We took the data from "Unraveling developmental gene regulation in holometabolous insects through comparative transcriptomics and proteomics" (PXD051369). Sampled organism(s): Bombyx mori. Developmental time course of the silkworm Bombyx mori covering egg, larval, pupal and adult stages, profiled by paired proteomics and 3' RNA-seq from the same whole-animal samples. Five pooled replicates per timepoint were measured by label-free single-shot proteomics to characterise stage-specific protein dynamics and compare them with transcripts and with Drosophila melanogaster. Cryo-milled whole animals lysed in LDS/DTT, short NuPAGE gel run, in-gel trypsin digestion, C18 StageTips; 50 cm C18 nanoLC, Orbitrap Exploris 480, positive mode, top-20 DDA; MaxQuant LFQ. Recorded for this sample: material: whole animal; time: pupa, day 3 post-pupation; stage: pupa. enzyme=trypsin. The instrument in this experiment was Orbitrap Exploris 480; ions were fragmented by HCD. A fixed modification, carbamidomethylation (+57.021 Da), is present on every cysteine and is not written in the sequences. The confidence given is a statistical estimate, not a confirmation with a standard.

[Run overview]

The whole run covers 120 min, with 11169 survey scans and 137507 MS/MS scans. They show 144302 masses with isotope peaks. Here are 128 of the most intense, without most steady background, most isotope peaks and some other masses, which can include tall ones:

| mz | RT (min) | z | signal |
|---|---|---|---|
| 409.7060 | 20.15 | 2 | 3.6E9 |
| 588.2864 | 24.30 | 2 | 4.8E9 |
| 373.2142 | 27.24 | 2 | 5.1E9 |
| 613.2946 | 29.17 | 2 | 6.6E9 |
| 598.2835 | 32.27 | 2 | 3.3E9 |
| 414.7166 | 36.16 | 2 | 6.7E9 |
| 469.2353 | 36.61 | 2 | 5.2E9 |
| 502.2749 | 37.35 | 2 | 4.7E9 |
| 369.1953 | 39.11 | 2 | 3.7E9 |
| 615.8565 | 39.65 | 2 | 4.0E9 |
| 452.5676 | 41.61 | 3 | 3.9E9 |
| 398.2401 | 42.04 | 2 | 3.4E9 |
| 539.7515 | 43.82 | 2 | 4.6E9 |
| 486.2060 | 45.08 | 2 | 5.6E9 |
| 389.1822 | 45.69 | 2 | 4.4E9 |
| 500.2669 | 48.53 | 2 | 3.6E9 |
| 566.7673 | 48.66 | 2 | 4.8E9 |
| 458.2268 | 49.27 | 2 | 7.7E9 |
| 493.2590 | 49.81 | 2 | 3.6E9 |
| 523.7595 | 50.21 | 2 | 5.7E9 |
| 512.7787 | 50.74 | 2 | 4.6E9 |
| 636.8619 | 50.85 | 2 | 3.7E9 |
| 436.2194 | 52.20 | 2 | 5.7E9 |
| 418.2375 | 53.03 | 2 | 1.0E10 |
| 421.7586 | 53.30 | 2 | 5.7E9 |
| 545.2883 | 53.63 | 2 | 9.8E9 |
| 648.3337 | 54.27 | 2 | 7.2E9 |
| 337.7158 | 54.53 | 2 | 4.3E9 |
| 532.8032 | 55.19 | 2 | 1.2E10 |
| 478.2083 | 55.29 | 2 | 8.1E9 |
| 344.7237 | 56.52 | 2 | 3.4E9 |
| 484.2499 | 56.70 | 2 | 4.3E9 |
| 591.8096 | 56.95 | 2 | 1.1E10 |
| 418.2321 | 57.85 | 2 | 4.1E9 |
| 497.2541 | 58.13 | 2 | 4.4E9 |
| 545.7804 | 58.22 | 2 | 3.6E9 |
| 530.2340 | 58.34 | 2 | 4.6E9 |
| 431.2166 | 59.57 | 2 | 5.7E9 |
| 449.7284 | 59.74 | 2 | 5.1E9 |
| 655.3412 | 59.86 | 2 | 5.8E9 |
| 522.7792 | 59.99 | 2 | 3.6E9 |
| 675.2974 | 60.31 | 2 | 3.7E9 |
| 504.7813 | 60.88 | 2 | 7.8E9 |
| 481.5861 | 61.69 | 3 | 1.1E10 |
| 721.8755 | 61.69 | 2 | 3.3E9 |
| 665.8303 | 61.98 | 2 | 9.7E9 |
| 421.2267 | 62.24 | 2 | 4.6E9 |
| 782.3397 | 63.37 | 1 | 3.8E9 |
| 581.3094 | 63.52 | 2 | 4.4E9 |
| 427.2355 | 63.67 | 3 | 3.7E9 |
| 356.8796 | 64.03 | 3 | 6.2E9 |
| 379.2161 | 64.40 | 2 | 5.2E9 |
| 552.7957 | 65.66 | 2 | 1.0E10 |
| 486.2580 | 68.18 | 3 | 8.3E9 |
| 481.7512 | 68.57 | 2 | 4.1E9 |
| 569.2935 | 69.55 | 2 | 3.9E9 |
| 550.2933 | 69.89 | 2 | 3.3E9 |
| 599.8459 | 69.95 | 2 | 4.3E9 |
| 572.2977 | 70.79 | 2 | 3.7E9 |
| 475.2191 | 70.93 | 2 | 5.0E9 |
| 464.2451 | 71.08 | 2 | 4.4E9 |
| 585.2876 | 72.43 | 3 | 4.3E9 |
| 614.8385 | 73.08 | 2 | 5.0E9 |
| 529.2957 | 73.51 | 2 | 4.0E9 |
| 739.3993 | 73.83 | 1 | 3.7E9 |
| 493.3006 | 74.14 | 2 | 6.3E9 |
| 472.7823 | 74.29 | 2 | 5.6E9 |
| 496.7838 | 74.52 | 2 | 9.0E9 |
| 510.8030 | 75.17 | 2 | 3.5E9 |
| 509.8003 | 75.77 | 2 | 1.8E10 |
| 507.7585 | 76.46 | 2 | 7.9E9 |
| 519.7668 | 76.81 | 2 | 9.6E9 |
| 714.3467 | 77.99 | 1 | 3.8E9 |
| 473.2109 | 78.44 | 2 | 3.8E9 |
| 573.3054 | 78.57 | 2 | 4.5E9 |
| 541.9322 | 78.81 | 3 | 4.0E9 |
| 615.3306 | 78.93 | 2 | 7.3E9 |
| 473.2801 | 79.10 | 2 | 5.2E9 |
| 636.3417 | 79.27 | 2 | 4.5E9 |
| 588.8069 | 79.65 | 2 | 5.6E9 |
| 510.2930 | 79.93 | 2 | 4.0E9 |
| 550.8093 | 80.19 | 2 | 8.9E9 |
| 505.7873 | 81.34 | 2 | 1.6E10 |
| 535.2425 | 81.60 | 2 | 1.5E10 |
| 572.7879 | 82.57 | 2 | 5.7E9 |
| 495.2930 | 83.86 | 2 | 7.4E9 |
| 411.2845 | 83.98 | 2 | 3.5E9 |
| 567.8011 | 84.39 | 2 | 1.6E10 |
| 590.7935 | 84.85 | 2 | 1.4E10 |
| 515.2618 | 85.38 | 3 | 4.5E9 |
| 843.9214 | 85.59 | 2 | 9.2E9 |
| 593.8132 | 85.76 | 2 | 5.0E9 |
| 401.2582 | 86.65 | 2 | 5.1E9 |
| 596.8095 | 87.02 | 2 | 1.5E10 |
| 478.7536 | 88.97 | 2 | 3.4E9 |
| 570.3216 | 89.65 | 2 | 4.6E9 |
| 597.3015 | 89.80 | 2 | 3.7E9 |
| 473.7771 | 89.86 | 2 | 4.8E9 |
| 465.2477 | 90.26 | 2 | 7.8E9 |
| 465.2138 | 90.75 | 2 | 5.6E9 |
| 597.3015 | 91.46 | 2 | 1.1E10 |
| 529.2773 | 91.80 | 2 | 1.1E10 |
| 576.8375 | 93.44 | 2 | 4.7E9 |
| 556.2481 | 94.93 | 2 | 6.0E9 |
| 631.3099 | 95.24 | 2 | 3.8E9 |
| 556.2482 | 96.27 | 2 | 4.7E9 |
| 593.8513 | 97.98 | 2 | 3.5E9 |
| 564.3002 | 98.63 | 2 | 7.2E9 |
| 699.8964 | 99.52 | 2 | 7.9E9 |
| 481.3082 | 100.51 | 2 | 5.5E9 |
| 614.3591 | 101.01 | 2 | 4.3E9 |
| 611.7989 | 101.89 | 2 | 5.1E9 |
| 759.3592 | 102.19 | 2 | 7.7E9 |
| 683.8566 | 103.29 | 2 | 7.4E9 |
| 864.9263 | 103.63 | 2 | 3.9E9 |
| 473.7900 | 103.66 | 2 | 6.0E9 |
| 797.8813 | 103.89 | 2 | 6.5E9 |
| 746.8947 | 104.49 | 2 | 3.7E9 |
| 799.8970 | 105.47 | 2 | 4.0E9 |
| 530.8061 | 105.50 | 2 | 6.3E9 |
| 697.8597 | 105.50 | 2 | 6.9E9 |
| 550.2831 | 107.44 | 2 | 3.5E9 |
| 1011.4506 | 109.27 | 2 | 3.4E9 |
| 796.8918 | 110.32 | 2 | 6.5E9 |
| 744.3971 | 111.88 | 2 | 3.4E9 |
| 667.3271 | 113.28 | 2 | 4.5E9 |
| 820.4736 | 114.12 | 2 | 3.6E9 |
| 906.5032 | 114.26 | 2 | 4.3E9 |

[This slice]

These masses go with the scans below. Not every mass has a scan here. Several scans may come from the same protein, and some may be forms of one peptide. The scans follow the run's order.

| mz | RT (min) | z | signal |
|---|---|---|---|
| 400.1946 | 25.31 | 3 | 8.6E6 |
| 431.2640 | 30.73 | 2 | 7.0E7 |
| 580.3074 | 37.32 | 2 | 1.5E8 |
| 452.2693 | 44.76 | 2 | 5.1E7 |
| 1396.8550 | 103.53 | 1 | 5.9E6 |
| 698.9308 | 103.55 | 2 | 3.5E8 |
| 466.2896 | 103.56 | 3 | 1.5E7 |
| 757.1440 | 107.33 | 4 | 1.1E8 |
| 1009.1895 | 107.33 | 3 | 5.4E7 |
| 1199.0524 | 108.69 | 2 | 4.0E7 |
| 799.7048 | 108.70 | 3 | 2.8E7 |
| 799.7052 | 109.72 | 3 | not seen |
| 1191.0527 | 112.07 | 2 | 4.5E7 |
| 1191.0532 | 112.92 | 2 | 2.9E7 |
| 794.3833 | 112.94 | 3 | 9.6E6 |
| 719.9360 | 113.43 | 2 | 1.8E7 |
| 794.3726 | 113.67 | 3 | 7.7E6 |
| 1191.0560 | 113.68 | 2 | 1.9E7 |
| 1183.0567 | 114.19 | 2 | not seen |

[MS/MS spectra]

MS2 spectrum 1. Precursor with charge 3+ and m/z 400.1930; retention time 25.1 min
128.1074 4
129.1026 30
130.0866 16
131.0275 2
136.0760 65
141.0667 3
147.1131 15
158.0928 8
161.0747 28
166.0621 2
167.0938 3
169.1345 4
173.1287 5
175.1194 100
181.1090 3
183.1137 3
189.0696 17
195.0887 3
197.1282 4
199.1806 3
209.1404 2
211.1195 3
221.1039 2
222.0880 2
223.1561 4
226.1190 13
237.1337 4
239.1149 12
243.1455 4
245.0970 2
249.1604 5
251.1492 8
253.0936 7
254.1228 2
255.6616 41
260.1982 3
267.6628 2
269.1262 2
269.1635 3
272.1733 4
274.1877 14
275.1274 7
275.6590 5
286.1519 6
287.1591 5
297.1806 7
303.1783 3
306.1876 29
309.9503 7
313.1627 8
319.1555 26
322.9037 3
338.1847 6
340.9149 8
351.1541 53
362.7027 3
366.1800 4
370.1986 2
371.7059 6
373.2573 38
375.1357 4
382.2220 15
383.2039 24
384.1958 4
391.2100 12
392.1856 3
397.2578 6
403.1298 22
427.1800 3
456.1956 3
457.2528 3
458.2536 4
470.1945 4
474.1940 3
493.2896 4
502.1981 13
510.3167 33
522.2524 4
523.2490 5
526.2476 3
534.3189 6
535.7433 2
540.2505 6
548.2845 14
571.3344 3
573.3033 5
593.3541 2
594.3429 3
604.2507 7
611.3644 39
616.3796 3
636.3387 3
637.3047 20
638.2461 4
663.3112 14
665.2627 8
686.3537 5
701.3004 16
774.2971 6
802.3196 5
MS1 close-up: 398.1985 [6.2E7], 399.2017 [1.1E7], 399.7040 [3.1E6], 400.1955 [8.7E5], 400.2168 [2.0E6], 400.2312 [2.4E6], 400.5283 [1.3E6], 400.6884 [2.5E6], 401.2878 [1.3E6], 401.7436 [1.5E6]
Leading candidate: unknown

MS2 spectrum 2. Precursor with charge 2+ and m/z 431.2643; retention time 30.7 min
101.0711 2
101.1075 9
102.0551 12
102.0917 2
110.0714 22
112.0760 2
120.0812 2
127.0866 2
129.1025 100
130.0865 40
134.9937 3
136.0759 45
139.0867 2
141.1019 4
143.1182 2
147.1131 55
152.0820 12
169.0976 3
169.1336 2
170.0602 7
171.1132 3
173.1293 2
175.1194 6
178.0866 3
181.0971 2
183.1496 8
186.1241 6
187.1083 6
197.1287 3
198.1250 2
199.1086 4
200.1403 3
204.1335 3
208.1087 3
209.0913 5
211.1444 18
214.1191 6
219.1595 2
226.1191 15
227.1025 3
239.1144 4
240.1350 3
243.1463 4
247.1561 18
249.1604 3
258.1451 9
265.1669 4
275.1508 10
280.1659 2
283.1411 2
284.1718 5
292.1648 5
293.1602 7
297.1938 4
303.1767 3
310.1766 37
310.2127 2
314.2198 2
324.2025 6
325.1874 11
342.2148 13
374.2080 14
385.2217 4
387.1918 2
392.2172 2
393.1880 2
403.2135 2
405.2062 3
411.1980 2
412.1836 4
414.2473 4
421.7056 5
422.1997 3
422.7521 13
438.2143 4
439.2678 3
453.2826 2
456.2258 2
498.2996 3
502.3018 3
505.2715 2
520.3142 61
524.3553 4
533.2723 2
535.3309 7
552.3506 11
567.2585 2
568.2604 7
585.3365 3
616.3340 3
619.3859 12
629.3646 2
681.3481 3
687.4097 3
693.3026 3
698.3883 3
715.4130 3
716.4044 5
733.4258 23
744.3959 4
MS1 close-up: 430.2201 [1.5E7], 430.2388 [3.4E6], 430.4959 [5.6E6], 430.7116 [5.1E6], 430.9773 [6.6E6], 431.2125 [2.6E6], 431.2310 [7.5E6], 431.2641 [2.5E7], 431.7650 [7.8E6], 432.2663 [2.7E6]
Leading candidate: KNVPLYK (confidence 0.99)
Protein: Enolase (100037426, A1YQ87)
Identified fragments:
mz,ion
147.11,y1
310.18,y2
520.31,y4
619.39,y5
733.43,y6
243.15,b2
342.21,b3
439.27,b4
552.35,b5
715.41,b6
129.10,y1-H2O
130.09,y1-NH3
292.16,y2-H2O
502.30,y4-H2O
716.40,y6-NH3
226.12,b2-NH3
324.20,b3-H2O
325.19,b3-NH3
698.39,b6-NH3
101.11,a1
314.22,a3
524.36,a5
422.75,precursor-NH3^2+
169.13,internal-VP-CO
183.15,internal-PL-CO
186.12,internal-NV-CO
197.13,internal-VP
211.14,internal-PL
214.12,internal-NV
310.21,internal-VPL
374.21,internal-PLY
136.08,imm. Y

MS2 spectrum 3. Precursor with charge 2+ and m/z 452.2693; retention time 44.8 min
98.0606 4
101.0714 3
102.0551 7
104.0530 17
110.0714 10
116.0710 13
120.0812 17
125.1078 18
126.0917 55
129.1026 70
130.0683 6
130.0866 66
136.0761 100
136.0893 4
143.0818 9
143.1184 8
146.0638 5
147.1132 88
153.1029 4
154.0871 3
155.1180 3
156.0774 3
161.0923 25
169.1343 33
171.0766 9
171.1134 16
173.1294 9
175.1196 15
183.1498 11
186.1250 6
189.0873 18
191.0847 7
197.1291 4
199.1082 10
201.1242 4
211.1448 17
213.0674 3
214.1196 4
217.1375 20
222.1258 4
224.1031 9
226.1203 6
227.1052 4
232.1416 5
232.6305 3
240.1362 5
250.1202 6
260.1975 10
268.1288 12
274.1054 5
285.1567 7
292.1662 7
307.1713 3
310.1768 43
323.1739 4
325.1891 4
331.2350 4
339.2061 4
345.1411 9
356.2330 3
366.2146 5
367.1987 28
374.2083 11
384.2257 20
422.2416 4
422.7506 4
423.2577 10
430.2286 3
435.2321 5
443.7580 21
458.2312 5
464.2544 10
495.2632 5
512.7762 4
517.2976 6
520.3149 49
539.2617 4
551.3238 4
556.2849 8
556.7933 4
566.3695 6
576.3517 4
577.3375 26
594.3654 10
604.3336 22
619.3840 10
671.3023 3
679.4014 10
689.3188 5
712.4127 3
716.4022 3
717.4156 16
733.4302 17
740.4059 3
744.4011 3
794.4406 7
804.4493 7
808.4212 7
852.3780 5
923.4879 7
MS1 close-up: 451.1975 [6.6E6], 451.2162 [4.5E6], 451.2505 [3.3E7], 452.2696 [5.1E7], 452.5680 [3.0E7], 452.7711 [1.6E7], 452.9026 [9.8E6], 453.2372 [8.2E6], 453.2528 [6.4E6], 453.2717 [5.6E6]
Against scan 2, this peptide measures about 42.01 Da heavier. The peaks in common include scan 2's y1, y2, y4, y5 and y6. Shifted by that mass: scan 2's b2 to 285.16, b3 to 384.23, b5 to 594.37.
Leading candidate: [+42.0106]-KNVPLYK (confidence 0.90)
Protein: Enolase (100037426, A1YQ87)
Identified fragments:
mz,ion
147.11,y1
310.18,y2
423.26,y3
520.31,y4
619.38,y5
733.43,y6
171.11,b1
285.16,b2
384.23,b3
594.37,b5
129.10,y1-H2O
130.09,y1-NH3
292.17,y2-H2O
716.40,y6-NH3
268.13,b2-NH3
366.21,b3-H2O
367.20,b3-NH3
464.25,b4-NH3
232.63,b4-NH3^2+
576.35,b5-H2O
577.34,b5-NH3
740.41,b6-NH3
143.12,a1
356.23,a3
566.37,a5
443.76,precursor-NH3^2+
169.13,internal-VP-CO
183.15,internal-PL-CO
186.13,internal-NV-CO
197.13,internal-VP
211.14,internal-PL
214.12,internal-NV
374.21,internal-PLY
136.08,imm. Y

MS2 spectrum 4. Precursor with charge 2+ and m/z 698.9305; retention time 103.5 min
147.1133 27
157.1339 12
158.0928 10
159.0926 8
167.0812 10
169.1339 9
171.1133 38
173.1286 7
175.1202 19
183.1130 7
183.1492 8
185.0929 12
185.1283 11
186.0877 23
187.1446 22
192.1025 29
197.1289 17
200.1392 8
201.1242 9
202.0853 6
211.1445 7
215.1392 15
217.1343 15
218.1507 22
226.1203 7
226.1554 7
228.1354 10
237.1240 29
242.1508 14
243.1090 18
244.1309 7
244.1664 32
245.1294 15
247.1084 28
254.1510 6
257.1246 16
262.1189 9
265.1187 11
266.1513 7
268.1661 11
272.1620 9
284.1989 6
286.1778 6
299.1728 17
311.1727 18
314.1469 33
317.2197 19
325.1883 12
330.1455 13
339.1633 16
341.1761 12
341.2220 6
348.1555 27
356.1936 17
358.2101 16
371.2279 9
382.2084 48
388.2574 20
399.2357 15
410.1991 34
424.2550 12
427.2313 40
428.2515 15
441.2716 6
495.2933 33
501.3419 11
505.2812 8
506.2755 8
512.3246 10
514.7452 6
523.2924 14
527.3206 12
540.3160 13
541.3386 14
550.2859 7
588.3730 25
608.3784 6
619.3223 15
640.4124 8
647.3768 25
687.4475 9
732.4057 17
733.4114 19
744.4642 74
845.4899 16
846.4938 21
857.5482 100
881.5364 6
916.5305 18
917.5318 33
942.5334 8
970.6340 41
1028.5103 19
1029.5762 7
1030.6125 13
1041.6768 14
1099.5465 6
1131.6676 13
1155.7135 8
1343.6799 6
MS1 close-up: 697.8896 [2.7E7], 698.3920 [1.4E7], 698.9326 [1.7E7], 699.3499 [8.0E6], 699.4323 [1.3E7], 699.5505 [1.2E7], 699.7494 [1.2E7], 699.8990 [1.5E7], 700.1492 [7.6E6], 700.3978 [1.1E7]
Leading candidate: LGANAILGVSLAVAK (confidence 0.99)
Protein: Enolase (100037426, A1YQ87)
Identified fragments:
mz,ion
147.11,y1
218.15,y2
317.22,y3
388.26,y4
501.34,y5
588.37,y6
687.45,y7
744.46,y8
857.55,y9
970.63,y10
1041.68,y11
1155.71,y12
171.11,b2
242.15,b3
356.19,b4
427.23,b5
540.32,b6
200.14,y2-H2O
201.12,y2-NH3
371.23,y4-NH3
523.29,b6-NH3
399.24,a5
512.32,a6
226.12,internal-GVS-H2O
243.11,internal-GAN
244.13,internal-GVS
254.15,internal-SLA-H2O
257.12,internal-ANA
272.16,internal-SLA
284.20,internal-ILG
299.17,internal-NAI
314.15,internal-GANA

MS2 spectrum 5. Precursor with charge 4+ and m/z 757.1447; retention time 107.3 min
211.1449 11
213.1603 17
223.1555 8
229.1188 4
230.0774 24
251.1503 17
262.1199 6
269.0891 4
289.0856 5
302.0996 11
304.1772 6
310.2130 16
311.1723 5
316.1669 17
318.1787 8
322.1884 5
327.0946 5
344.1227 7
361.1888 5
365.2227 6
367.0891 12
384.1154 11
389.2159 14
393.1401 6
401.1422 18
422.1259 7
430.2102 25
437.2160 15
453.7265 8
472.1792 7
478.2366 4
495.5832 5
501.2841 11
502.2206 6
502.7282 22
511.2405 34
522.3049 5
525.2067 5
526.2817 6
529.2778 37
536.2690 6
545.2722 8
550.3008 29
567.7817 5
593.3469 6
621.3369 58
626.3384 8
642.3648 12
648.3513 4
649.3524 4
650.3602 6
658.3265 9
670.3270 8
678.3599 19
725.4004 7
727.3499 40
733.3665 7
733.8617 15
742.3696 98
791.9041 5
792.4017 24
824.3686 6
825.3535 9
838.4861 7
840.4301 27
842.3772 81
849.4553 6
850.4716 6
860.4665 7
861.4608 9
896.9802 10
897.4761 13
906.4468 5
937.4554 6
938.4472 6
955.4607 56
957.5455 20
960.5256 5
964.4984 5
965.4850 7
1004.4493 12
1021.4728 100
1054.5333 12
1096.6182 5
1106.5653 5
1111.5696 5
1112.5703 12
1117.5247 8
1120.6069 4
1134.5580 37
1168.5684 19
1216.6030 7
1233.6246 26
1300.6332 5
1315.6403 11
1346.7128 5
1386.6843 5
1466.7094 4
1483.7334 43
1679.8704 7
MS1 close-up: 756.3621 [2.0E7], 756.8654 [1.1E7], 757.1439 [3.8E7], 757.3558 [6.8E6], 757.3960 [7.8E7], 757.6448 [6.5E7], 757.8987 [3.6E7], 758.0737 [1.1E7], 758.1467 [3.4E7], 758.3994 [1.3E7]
Leading candidate: HLADLAGNNDIVLPVPAFNVIN[+0.9840]GGSHAGNK (confidence 0.99)
Protein: Enolase (100037426, A1YQ87)
Identified fragments:
mz,ion
318.18,y3
389.22,y4
670.33,y7
727.35,y8
842.38,y9
955.46,y10
478.24,y10^2+
1054.53,y11
1168.57,y12
1315.64,y13
658.33,y13^2+
1386.68,y14
1483.73,y15
742.37,y15^2+
791.90,y16^2+
840.43,y17^2+
896.98,y18^2+
251.15,b2
322.19,b3
437.22,b4
550.30,b5
621.34,b6
311.17,b6^2+
678.36,b7
792.40,b8
906.45,b9
453.73,b9^2+
1021.47,b10
511.24,b10^2+
1134.56,b11
567.78,b11^2+
1233.62,b12
1346.71,b13
824.37,y9-H2O
825.35,y9-NH3
937.46,y10-H2O
1466.71,y15-NH3
733.37,y15-H2O^2+
733.86,y15-NH3^2+
304.18,b3-H2O
1004.45,b10-NH3
502.73,b10-NH3^2+
1117.52,b11-NH3
1216.60,b12-NH3
223.16,a2
522.30,a5
593.35,a6
650.36,a7
1106.57,a11
211.14,internal-LP
213.16,internal-IV
229.12,internal-DL
230.08,internal-ND
262.12,internal-FN
310.21,internal-VLP
316.17,internal-PAF
344.12,internal-NND
361.19,internal-FNV
365.22,internal-PVPA
401.14,internal-GNND
430.21,internal-PAFN
529.28,internal-PAFNV
642.36,internal-PAFNVI
897.48,y18^2+ 13C

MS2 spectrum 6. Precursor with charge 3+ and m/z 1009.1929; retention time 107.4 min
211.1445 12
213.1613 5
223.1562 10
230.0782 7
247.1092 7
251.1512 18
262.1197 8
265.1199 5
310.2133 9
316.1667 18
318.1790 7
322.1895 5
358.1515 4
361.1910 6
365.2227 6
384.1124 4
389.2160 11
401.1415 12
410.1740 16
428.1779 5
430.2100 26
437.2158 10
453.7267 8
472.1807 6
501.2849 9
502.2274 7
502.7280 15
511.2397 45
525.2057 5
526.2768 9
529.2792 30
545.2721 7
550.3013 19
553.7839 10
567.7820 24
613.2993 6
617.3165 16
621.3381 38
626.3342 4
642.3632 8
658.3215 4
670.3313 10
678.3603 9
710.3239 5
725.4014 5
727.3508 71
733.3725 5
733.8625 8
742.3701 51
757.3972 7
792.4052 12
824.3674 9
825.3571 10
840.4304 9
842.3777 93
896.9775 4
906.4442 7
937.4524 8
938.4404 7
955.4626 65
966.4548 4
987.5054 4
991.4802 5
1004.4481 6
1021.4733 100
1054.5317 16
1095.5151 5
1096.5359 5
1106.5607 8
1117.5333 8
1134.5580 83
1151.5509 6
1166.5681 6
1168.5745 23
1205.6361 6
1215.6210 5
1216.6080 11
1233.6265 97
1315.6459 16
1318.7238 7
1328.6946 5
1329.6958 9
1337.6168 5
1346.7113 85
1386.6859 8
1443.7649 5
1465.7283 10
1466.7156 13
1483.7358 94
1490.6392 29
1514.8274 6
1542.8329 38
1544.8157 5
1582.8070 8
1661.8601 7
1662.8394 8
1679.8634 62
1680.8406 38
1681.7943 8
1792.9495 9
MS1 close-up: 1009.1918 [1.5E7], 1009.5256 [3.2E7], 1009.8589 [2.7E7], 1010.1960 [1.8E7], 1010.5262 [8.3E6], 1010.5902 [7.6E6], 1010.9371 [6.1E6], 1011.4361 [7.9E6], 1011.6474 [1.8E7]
The same neutral mass as scan 5, in a different charge state and at about the same time. Recurring here: that scan's y12, y13, y13^2+, y14, y15, y15^2+, y17^2+ and y18^2+.
Leading candidate: HLADLAGNNDIVLPVPAFNVIN[+0.9840]GGSHAGNK (confidence 0.99)
Protein: Enolase (100037426, A1YQ87)
Identified fragments:
mz,ion
318.18,y3
389.22,y4
526.28,y5
670.33,y7
727.35,y8
842.38,y9
955.46,y10
1054.53,y11
1168.57,y12
1315.65,y13
658.32,y13^2+
1386.69,y14
1483.74,y15
742.37,y15^2+
1582.81,y16
1679.86,y17
840.43,y17^2+
1792.95,y18
896.98,y18^2+
251.15,b2
322.19,b3
437.22,b4
550.30,b5
621.34,b6
678.36,b7
792.41,b8
906.44,b9
453.73,b9^2+
1021.47,b10
511.24,b10^2+
1134.56,b11
567.78,b11^2+
1233.63,b12
617.32,b12^2+
1346.71,b13
1443.76,b14
1542.83,b15
710.32,y8-NH3
824.37,y9-H2O
825.36,y9-NH3
937.45,y10-H2O
938.44,y10-NH3
1151.55,y12-NH3
1465.73,y15-H2O
1466.72,y15-NH3
733.37,y15-H2O^2+
733.86,y15-NH3^2+
1661.86,y17-H2O
1662.84,y17-NH3
1004.45,b10-NH3
502.73,b10-NH3^2+
1117.53,b11-NH3
1215.62,b12-H2O
1216.61,b12-NH3
1328.69,b13-H2O
1329.70,b13-NH3
223.16,a2
1106.56,a11
1205.64,a12
1318.72,a13
211.14,internal-LP
213.16,internal-IV
230.08,internal-ND
262.12,internal-FN
310.21,internal-VLP
316.17,internal-PAF
361.19,internal-FNV
365.22,internal-PVPA
401.14,internal-GNND
430.21,internal-PAFN
529.28,internal-PAFNV
626.33,internal-PVPAFN
642.36,internal-PAFNVI

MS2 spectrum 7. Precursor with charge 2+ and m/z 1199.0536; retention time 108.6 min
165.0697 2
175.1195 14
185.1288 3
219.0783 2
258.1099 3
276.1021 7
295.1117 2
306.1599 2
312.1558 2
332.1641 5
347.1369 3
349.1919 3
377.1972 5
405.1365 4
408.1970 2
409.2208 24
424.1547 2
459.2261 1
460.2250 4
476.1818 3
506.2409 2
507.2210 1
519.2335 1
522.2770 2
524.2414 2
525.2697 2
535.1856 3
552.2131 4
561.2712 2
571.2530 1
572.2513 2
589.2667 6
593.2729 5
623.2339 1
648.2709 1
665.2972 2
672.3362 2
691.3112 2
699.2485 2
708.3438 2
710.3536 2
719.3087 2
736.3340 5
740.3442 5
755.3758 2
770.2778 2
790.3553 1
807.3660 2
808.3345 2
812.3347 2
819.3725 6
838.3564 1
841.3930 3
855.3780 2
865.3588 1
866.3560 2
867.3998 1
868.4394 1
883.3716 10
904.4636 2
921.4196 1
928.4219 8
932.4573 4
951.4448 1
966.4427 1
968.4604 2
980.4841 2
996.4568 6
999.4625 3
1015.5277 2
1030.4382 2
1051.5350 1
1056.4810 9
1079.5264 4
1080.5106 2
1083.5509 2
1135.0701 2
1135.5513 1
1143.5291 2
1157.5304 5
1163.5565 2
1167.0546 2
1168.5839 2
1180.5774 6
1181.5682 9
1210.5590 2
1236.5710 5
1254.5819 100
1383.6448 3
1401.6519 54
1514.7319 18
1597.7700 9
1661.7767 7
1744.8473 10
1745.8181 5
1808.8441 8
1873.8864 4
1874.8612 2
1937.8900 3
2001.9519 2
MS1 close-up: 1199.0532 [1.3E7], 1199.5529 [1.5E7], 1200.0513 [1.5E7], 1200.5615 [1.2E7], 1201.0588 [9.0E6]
Leading candidate: LAM[+15.9949]QEFM[+15.9949]IFPTGASTFSEAMR (confidence 0.99)
Protein: Enolase (100037426, A1YQ87)
Identified fragments:
mz,ion
175.12,y1
306.16,y2
377.20,y3
506.24,y4
593.27,y5
740.34,y6
841.39,y7
928.42,y8
999.46,y9
1056.48,y10
1157.53,y11
1254.58,y12
1401.65,y13
1514.73,y14
1661.78,y15
1808.84,y16
1937.89,y17
185.13,b2
332.16,b3
460.23,b4
589.27,b5
736.33,b6
883.37,b7
996.46,b8
1143.53,b9
1236.57,y12-H2O
1383.64,y13-H2O
1597.77,y15-CH4SO
1744.85,y16-CH4SO
1873.89,y17-CH4SO
2001.95,y18-CH4SO
525.27,b5-CH4SO
571.25,b5-H2O
672.34,b6-CH4SO
719.31,b6-NH3
819.37,b7-CH4SO
865.36,b7-H2O
932.46,b8-CH4SO
1079.53,b9-CH4SO
561.27,a5
708.34,a6
855.38,a7
968.46,a8
1167.05,precursor-CH4SO^2+
219.08,internal-AM[+15.9949]
258.11,internal-QE
276.10,internal-M[+15.9949]Q
295.11,internal-FM[+15.9949]
347.14,internal-AM[+15.9949]Q
408.20,internal-FM[+15.9949]I
424.15,internal-EFM[+15.9949]
476.18,internal-AM[+15.9949]QE
552.21,internal-M[+15.9949]QEF

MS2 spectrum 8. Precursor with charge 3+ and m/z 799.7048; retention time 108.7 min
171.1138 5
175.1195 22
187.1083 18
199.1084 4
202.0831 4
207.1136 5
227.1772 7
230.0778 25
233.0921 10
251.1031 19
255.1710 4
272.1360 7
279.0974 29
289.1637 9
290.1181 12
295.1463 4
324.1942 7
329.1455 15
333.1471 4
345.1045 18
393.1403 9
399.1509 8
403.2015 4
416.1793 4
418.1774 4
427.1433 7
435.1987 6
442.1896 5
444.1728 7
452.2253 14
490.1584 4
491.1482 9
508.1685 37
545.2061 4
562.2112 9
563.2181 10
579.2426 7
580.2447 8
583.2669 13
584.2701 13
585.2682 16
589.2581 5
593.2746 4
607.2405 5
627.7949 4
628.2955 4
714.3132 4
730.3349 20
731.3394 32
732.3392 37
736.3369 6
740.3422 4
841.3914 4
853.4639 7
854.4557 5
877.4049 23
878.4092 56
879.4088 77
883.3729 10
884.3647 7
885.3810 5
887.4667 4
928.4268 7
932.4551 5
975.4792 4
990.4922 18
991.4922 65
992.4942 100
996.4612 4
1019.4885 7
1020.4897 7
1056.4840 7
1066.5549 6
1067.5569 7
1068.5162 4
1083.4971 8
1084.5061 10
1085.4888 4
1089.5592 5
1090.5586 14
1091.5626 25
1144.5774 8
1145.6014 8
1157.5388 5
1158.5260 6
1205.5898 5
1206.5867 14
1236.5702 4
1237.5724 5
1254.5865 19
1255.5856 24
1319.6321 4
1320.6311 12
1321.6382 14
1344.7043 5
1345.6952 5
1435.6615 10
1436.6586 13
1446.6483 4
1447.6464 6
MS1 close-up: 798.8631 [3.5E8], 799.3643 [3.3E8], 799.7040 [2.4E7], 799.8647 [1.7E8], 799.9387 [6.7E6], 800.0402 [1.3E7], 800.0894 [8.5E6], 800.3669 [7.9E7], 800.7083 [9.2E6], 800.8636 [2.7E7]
Same neutral mass as scan 7, in a different charge state and at about the same time. The peaks in common include scan 7's y1, y5, y6, y7, y8, y10, y11 and y12.
Leading candidate: LAM[+15.9949]QEFM[+15.9949]IFPTGASTFSEAMR (confidence 0.90)
Protein: Enolase (100037426, A1YQ87)
Identified fragments:
mz,ion
175.12,y1
593.27,y5
740.34,y6
841.39,y7
928.43,y8
1056.48,y10
1157.54,y11
1254.59,y12
627.79,y12^2+
736.34,b6
883.37,b7
996.46,b8
1236.57,y12-H2O
932.46,b8-CH4SO
628.30,y12^2+ 13C
1237.57,y12-H2O 13C
1255.59,y12 13C
Probable co-eluting peptide: YDNDVLFFMYNR, charge 2, m/z 798.86; its peaks: b2 279.10, y2 289.16, b3 393.14, y3 452.23, b4 508.17, y4 583.27, b5 607.24, y5 730.33, y6 877.40, y7 990.49, y8 1089.56

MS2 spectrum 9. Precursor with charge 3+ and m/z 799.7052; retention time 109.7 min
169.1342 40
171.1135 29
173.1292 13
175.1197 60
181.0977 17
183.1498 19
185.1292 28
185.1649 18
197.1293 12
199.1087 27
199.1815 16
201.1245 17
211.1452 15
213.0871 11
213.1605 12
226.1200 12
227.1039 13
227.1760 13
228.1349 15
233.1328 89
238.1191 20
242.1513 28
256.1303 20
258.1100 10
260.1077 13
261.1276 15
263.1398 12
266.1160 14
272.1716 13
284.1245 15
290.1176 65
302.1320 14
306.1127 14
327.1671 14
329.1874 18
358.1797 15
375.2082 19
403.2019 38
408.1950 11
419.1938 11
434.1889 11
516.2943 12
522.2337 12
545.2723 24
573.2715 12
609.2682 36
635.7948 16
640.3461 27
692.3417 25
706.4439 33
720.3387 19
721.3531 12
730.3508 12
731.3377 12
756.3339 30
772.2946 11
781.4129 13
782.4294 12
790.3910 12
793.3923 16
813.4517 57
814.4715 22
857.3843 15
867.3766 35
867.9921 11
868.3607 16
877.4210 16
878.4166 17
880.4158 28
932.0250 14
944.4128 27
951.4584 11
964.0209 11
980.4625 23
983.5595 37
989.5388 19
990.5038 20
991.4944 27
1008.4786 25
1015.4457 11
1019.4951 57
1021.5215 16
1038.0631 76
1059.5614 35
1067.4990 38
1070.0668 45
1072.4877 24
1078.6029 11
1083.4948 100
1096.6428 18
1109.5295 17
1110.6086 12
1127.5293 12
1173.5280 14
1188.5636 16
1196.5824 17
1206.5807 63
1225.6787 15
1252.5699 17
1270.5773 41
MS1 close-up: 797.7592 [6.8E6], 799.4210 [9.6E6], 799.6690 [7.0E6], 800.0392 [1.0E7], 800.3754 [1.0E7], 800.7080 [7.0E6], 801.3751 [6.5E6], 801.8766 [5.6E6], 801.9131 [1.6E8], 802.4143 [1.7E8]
Leading candidate: LAMQEFM[+15.9949]IFPTGASTFSEAM[+15.9949]R (confidence 0.99)
Protein: Enolase (100037426, A1YQ87)
Identified fragments:
mz,ion
175.12,y1
522.23,y4
609.27,y5
756.33,y6
857.38,y7
944.41,y8
1015.45,y9
1173.53,y11
1270.58,y12
635.79,y12^2+
185.13,b2
573.27,b5
720.34,b6
867.38,b7
980.46,b8
1127.53,b9
545.27,y5-CH4SO
880.42,y8-CH4SO
951.46,y9-CH4SO
1008.48,y10-CH4SO
1252.57,y12-H2O
1109.53,b9-H2O
1206.58,b10-H2O
692.34,a6
238.12,internal-PTG-H2O
256.13,internal-PTG
327.17,internal-PTGA
403.20,internal-FPTG
408.20,internal-FM[+15.9949]I
Probable co-eluting peptide: ALGMELGLPEALVER, charge 2, m/z 799.44; its peaks: b3 242.15, y7 813.45, y9 983.56, y10 1096.64, y11 1225.68

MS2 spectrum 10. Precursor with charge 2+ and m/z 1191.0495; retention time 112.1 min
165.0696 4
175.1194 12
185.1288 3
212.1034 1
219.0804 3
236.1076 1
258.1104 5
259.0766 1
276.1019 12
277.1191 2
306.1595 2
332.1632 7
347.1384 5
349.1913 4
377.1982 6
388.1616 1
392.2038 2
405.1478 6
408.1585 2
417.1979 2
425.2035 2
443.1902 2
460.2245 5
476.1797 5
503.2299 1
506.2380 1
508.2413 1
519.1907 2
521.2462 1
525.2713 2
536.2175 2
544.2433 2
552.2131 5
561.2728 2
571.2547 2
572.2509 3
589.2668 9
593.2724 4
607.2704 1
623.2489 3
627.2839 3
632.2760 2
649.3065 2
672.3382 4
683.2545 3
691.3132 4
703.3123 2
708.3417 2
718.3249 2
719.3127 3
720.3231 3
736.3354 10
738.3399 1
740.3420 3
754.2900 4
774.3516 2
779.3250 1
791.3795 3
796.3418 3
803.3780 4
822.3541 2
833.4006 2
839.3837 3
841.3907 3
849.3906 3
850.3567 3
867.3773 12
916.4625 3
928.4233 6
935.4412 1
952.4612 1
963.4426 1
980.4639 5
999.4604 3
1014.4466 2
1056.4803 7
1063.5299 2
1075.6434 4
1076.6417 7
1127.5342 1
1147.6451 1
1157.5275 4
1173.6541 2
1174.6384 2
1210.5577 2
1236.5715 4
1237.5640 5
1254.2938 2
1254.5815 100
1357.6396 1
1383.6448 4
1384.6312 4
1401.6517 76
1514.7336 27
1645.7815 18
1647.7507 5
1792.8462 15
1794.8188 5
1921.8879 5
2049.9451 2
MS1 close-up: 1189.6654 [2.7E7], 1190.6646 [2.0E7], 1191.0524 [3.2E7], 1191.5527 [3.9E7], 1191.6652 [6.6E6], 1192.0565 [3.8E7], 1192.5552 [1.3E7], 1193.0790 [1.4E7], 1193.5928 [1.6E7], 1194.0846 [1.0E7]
Against scan 8, this peptide measures about 16.01 Da lighter. Recurring here: that scan's y1, y5, y6, y7, y8, y10, y11 and y12. Moved by the same mass: that scan's b7 to 867.38, b8 to 980.46.
Leading candidate: LAM[+15.9949]QEFMIFPTGASTFSEAMR (confidence 0.99)
Protein: Enolase (100037426, A1YQ87)
Identified fragments:
mz,ion
175.12,y1
306.16,y2
377.20,y3
506.24,y4
593.27,y5
740.34,y6
841.39,y7
928.42,y8
999.46,y9
1056.48,y10
1157.53,y11
1254.58,y12
1401.65,y13
1514.73,y14
1645.78,y15
1792.85,y16
1921.89,y17
2049.95,y18
185.13,b2
332.16,b3
460.22,b4
589.27,b5
736.34,b6
867.38,b7
980.46,b8
1127.53,b9
1236.57,y12-H2O
1237.56,y12-NH3
1383.64,y13-H2O
1384.63,y13-NH3
525.27,b5-CH4SO
571.25,b5-H2O
672.34,b6-CH4SO
718.32,b6-H2O
719.31,b6-NH3
803.38,b7-CH4SO
850.36,b7-NH3
916.46,b8-CH4SO
963.44,b8-NH3
1063.53,b9-CH4SO
561.27,a5
708.34,a6
839.38,a7
952.46,a8
219.08,internal-AM[+15.9949]
258.11,internal-QE
276.10,internal-M[+15.9949]Q
277.12,internal-EF
347.14,internal-AM[+15.9949]Q
392.20,internal-FMI
405.15,internal-M[+15.9949]QE
408.16,internal-EFM
476.18,internal-AM[+15.9949]QE
521.25,internal-EFMI
536.22,internal-QEFM
552.21,internal-M[+15.9949]QEF

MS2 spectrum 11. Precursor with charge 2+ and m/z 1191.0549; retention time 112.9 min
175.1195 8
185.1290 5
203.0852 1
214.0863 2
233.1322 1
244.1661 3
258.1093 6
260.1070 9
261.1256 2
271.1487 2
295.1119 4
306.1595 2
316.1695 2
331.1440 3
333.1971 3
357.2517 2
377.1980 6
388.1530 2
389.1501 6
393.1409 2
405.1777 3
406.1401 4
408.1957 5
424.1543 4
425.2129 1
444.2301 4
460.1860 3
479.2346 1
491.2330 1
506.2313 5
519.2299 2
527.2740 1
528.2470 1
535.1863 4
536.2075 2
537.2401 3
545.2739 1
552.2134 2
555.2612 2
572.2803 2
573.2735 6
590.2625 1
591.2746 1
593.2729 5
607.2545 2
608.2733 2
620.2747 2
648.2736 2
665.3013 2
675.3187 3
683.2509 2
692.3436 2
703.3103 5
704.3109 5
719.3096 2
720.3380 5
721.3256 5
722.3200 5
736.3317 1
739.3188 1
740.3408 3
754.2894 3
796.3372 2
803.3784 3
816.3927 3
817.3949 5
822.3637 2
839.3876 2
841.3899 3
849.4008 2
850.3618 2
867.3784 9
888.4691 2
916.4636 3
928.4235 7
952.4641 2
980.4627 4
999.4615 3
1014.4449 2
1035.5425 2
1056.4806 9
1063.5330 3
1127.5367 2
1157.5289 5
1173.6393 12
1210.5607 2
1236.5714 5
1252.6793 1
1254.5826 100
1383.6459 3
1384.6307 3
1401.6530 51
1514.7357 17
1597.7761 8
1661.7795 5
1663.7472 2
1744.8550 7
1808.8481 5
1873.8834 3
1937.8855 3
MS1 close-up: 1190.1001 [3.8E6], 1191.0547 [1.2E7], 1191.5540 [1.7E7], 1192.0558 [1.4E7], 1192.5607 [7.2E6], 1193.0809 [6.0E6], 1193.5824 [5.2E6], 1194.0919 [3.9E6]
The same precursor as scan 10. A modification may sit on another residue here, which would move the fragments between the two sites. Recurring here: scan 10's y7, y8, y9, y10, y11, y12, y13 and y14.
Leading candidate: LAMQEFM[+15.9949]IFPTGASTFSEAMR (confidence 0.99)
Protein: Enolase (100037426, A1YQ87)
Identified fragments:
mz,ion
175.12,y1
306.16,y2
377.20,y3
593.27,y5
740.34,y6
841.39,y7
928.42,y8
999.46,y9
1056.48,y10
1157.53,y11
1254.58,y12
1401.65,y13
1514.74,y14
1661.78,y15
1808.85,y16
1937.89,y17
185.13,b2
316.17,b3
444.23,b4
573.27,b5
720.34,b6
867.38,b7
980.46,b8
1127.54,b9
1236.57,y12-H2O
1383.65,y13-H2O
1384.63,y13-NH3
1597.78,y15-CH4SO
1873.88,y17-CH4SO
555.26,b5-H2O
703.31,b6-NH3
803.38,b7-CH4SO
916.46,b8-CH4SO
1063.53,b9-CH4SO
545.27,a5
692.34,a6
839.39,a7
952.46,a8
203.09,internal-AM
233.13,internal-M[+15.9949]I-CO
258.11,internal-QE
260.11,internal-MQ
261.13,internal-M[+15.9949]I
295.11,internal-FM[+15.9949]
331.14,internal-AMQ
389.15,internal-MQE
405.18,internal-QEF
408.20,internal-FM[+15.9949]I
424.15,internal-EFM[+15.9949]
460.19,internal-AMQE
537.24,internal-EFM[+15.9949]I
552.21,internal-QEFM[+15.9949]

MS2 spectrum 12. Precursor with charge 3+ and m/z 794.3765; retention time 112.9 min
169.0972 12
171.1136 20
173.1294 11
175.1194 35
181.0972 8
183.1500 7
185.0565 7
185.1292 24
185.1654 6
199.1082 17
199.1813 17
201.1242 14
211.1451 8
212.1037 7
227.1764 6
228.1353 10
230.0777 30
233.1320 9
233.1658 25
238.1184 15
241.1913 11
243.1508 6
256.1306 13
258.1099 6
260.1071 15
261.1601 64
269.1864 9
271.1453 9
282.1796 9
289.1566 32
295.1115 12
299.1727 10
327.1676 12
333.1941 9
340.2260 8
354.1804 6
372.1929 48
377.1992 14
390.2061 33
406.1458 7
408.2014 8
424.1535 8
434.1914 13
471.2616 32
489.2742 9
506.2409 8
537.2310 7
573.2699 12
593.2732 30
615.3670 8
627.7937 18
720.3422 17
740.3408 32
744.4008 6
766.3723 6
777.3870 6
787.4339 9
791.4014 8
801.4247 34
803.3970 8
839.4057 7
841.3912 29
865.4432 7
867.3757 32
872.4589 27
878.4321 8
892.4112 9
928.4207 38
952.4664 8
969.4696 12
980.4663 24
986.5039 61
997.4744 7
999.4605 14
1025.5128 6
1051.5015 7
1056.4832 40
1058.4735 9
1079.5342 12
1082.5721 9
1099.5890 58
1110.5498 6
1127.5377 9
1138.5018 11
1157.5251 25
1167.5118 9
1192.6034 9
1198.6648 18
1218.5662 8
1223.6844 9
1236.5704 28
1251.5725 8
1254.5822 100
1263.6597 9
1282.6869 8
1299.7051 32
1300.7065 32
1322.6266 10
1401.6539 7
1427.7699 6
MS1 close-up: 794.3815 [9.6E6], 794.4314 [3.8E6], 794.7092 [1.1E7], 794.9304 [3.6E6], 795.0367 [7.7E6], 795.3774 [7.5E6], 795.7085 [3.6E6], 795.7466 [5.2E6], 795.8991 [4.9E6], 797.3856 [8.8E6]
The same neutral mass as scan 11, in a different charge state and at about the same time. The peaks in common include that scan's y6, y7, y8, y9, y10, y11, y12 and y13.
Leading candidate: LAMQEFM[+15.9949]IFPTGASTFSEAMR (confidence 0.90)
Protein: Enolase (100037426, A1YQ87)
Identified fragments:
mz,ion
175.12,y1
377.20,y3
506.24,y4
593.27,y5
740.34,y6
841.39,y7
928.42,y8
999.46,y9
1056.48,y10
1157.53,y11
1254.58,y12
627.79,y12^2+
1401.65,y13
185.13,b2
573.27,b5
720.34,b6
867.38,b7
980.47,b8
1127.54,b9
1236.57,y12-H2O
952.47,a8
238.12,internal-PTG-H2O
256.13,internal-PTG
327.17,internal-PTGA
406.15,internal-EFM[+15.9949]-H2O
424.15,internal-EFM[+15.9949]

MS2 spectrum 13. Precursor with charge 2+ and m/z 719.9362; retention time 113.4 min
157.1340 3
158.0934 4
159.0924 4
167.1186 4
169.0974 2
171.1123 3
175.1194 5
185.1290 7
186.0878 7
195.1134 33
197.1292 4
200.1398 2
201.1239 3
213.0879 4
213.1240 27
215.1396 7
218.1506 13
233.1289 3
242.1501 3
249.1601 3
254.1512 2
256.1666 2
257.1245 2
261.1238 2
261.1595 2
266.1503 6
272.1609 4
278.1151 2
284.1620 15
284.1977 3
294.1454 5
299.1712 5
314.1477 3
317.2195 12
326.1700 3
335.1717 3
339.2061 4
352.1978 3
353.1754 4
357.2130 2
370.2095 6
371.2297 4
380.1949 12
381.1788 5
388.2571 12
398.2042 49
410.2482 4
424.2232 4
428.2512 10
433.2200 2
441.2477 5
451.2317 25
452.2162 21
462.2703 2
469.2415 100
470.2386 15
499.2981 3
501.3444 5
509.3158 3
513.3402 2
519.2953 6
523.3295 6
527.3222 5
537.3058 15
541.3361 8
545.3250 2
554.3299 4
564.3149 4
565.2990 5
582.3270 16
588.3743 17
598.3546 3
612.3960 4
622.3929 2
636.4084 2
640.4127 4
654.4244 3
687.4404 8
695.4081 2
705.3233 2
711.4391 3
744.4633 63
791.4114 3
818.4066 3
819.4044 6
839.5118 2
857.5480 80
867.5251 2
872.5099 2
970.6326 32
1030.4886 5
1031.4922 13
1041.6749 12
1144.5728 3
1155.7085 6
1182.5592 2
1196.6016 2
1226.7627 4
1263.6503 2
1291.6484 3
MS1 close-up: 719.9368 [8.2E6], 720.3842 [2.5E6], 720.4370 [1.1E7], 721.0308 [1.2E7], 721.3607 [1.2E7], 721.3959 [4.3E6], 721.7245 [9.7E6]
Against scan 4, the neutral mass is about 42.01 Da heavier. Recurring here: that scan's y5, y6, y7, y8, y9, y10, y11 and y12. Moved by the same mass: that scan's b2 to 213.12, b3 to 284.16, b4 to 398.20, b5 to 469.24, b6 to 582.33.
Leading candidate: [+42.0106]-LGANAILGVSLAVAK (confidence 0.55)
Protein: Enolase (100037426, A1YQ87), if the peptide is right
Identified fragments:
mz,ion
218.15,y2
317.22,y3
388.26,y4
501.34,y5
588.37,y6
687.44,y7
744.46,y8
857.55,y9
970.63,y10
1041.67,y11
1155.71,y12
213.12,b2
284.16,b3
398.20,b4
469.24,b5
582.33,b6
695.41,b7
200.14,y2-H2O
201.12,y2-NH3
371.23,y4-NH3
195.11,b2-H2O
266.15,b3-H2O
380.19,b4-H2O
381.18,b4-NH3
451.23,b5-H2O
452.22,b5-NH3
564.31,b6-H2O
565.30,b6-NH3
185.13,a2
256.17,a3
370.21,a4
441.25,a5
554.33,a6
158.09,internal-AN-CO
171.11,internal-LG
186.09,internal-AN
242.15,internal-AVA
254.15,internal-SLA-H2O
257.12,internal-ANA
272.16,internal-SLA
284.20,internal-ILG
299.17,internal-NAI
314.15,internal-GANA
357.21,internal-LGVS

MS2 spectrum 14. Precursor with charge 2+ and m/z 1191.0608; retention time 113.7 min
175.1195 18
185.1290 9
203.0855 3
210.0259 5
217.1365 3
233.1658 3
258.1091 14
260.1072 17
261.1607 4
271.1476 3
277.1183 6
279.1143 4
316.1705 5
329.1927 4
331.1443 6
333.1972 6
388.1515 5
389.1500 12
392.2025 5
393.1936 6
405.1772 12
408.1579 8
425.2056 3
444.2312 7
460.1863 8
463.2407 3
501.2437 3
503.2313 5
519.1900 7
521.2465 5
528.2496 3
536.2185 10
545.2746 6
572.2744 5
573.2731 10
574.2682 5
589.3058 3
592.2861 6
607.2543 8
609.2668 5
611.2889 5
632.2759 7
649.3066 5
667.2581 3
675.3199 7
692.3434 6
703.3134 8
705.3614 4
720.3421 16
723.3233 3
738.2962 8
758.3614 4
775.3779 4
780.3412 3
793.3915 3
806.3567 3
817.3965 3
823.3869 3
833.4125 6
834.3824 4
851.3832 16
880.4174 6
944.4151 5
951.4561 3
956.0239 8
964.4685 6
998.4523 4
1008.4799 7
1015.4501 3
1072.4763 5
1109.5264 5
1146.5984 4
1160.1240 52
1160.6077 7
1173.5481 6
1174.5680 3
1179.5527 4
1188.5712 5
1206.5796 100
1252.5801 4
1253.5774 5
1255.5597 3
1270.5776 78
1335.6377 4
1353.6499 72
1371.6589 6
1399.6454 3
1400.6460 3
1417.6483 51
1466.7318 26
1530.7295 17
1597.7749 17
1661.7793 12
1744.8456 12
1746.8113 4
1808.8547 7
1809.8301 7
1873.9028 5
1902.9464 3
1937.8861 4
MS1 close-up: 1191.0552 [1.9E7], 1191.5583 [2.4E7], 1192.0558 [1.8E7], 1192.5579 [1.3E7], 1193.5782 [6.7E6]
The same neutral mass as scan 12, in a different charge state. A modification may sit on another residue here, which would move the fragments between the two sites. Recurring here: that scan's b2, b5, b6 and y1.
Leading candidate: LAMQEFMIFPTGASTFSEAM[+15.9949]R (confidence 0.90)
Protein: Enolase (100037426, A1YQ87)
Identified fragments:
mz,ion
175.12,y1
393.19,y3
609.27,y5
944.42,y8
1015.45,y9
1072.48,y10
1270.58,y12
1417.65,y13
1530.73,y14
1661.78,y15
1808.85,y16
1937.89,y17
185.13,b2
316.17,b3
444.23,b4
573.27,b5
720.34,b6
851.38,b7
964.47,b8
329.19,y3-CH4SO
793.39,y7-CH4SO
880.42,y8-CH4SO
951.46,y9-CH4SO
1008.48,y10-CH4SO
1109.53,y11-CH4SO
1206.58,y12-CH4SO
1252.58,y12-H2O
1353.65,y13-CH4SO
1399.65,y13-H2O
1466.73,y14-CH4SO
1597.77,y15-CH4SO
1744.85,y16-CH4SO
703.31,b6-NH3
545.27,a5
692.34,a6
823.39,a7
331.14,internal-AMQ
389.15,internal-MQE
392.20,internal-FMI
405.18,internal-QEF
408.16,internal-EFM
460.19,internal-AMQE
521.25,internal-EFMI
536.22,internal-MQEF
1253.58,y12-H2O 13C
1400.65,y13-H2O 13C

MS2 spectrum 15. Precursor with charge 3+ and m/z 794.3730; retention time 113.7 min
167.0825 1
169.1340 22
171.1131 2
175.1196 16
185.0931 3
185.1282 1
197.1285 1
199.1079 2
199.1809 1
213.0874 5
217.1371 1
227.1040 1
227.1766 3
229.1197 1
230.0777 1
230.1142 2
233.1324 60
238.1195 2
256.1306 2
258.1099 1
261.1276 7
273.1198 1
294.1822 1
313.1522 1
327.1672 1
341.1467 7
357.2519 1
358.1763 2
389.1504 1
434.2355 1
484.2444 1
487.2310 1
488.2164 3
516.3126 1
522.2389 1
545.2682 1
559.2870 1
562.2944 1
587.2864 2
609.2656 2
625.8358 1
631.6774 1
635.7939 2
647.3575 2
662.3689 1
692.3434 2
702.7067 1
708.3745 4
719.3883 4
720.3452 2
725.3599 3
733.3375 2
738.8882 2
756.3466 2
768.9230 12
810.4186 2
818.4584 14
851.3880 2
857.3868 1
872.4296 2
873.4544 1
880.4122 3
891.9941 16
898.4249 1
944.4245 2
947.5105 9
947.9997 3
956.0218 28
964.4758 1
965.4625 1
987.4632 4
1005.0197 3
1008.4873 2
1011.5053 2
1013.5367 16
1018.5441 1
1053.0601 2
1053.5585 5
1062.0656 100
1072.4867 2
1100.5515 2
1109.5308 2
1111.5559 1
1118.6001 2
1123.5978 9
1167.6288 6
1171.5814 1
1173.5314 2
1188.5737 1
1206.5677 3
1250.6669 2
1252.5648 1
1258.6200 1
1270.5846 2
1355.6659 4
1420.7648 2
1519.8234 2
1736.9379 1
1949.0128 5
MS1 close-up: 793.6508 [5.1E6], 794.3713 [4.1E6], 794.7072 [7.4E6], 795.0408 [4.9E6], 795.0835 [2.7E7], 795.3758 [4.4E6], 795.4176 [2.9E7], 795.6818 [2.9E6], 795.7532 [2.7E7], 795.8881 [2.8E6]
The same neutral mass as scan 11, at another charge. A modification may sit on another residue here, which would move the fragments between the two sites. The peaks in common include scan 11's b2, b6 and y1.
Leading candidate: LAMQEFMIFPTGASTFSEAM[+15.9949]R (confidence 0.90)
Protein: Enolase (100037426, A1YQ87)
Identified fragments:
mz,ion
175.12,y1
522.24,y4
609.27,y5
756.35,y6
857.39,y7
944.42,y8
1072.49,y10
1173.53,y11
1270.58,y12
635.79,y12^2+
185.13,b2
720.35,b6
851.39,b7
964.48,b8
1111.56,b9
692.34,y6-CH4SO
1008.49,y10-CH4SO
1109.53,y11-CH4SO
1252.56,y12-H2O

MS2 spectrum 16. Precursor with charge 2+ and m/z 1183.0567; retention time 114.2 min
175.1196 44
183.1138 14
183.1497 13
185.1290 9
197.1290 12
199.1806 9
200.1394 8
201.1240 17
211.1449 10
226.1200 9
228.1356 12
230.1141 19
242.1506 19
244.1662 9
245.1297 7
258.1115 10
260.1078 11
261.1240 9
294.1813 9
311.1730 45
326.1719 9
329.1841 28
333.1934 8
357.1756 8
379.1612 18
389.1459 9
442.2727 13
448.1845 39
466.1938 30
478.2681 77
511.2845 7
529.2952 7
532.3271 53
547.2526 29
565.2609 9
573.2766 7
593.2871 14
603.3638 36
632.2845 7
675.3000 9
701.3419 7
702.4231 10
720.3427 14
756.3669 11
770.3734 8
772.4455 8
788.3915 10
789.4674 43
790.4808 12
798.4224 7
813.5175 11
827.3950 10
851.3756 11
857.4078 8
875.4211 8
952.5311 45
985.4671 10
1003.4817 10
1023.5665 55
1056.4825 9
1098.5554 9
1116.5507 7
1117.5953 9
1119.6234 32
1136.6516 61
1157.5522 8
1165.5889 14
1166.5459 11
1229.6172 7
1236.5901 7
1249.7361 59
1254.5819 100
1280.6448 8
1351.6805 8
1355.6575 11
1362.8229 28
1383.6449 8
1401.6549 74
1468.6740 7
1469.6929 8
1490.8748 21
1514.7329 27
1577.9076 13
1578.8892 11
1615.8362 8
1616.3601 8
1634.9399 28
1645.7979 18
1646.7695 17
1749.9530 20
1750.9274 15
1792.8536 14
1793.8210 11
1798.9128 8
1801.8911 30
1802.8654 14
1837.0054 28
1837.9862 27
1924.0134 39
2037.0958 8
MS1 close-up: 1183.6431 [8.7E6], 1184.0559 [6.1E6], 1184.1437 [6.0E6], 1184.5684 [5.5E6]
Compared with scan 10, this peptide measures about 15.99 Da lighter. The peaks in common include that scan's b2, y1, y10, y12, y13, y14 and y16. Shifted by that mass: that scan's b5 to 573.28, b6 to 720.34, b7 to 851.38.
Leading candidate: LAMQEFMIFPTGASTFSEAMR (confidence 0.90)
Protein: Enolase (100037426, A1YQ87)
Identified fragments:
mz,ion
175.12,y1
1056.48,y10
1254.58,y12
1401.65,y13
1514.73,y14
1792.85,y16
185.13,b2
573.28,b5
720.34,b6
851.38,b7
1383.64,y13-H2O

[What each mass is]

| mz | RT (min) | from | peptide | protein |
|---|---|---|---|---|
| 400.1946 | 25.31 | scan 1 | unknown | - |
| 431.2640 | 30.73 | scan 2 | KNVPLYK | Enolase (A1YQ87) |
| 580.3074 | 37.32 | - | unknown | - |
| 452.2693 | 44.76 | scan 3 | [+42.0106]-KNVPLYK | Enolase (A1YQ87) |
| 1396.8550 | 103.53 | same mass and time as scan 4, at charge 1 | LGANAILGVSLAVAK | Enolase (A1YQ87) |
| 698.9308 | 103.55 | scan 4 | LGANAILGVSLAVAK | Enolase (A1YQ87) |
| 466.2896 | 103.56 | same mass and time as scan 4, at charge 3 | LGANAILGVSLAVAK | Enolase (A1YQ87) |
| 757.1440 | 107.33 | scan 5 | HLADLAGNNDIVLPVPAFNVIN[+0.9840]GGSHAGNK | Enolase (A1YQ87) |
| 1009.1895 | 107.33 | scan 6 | HLADLAGNNDIVLPVPAFNVIN[+0.9840]GGSHAGNK | Enolase (A1YQ87) |
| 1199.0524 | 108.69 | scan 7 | LAM[+15.9949]QEFM[+15.9949]IFPTGASTFSEAMR | Enolase (A1YQ87) |
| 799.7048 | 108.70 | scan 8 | LAM[+15.9949]QEFM[+15.9949]IFPTGASTFSEAMR | Enolase (A1YQ87) |
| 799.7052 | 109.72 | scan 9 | LAMQEFM[+15.9949]IFPTGASTFSEAM[+15.9949]R | Enolase (A1YQ87) |
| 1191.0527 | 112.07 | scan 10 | LAM[+15.9949]QEFMIFPTGASTFSEAMR | Enolase (A1YQ87) |
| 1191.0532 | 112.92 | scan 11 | LAMQEFM[+15.9949]IFPTGASTFSEAMR | Enolase (A1YQ87) |
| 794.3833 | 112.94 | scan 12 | LAMQEFM[+15.9949]IFPTGASTFSEAMR | Enolase (A1YQ87) |
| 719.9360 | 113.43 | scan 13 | [+42.0106]-LGANAILGVSLAVAK (uncertain) | Enolase (A1YQ87), if the peptide is right |
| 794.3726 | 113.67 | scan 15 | LAMQEFMIFPTGASTFSEAM[+15.9949]R | Enolase (A1YQ87) |
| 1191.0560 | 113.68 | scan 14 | LAMQEFMIFPTGASTFSEAM[+15.9949]R | Enolase (A1YQ87) |
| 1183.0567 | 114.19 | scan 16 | LAMQEFMIFPTGASTFSEAMR | Enolase (A1YQ87) |

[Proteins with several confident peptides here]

- Scans 2, 3, 4, 5, 6, 7, 8, 9, 10, 11, 12, 14, 15 and 16: 4 peptides of Enolase (100037426, A1YQ87). These scans cover residues 106-120 and 126-183 of its 433 residues. Scan 13 may belong here too.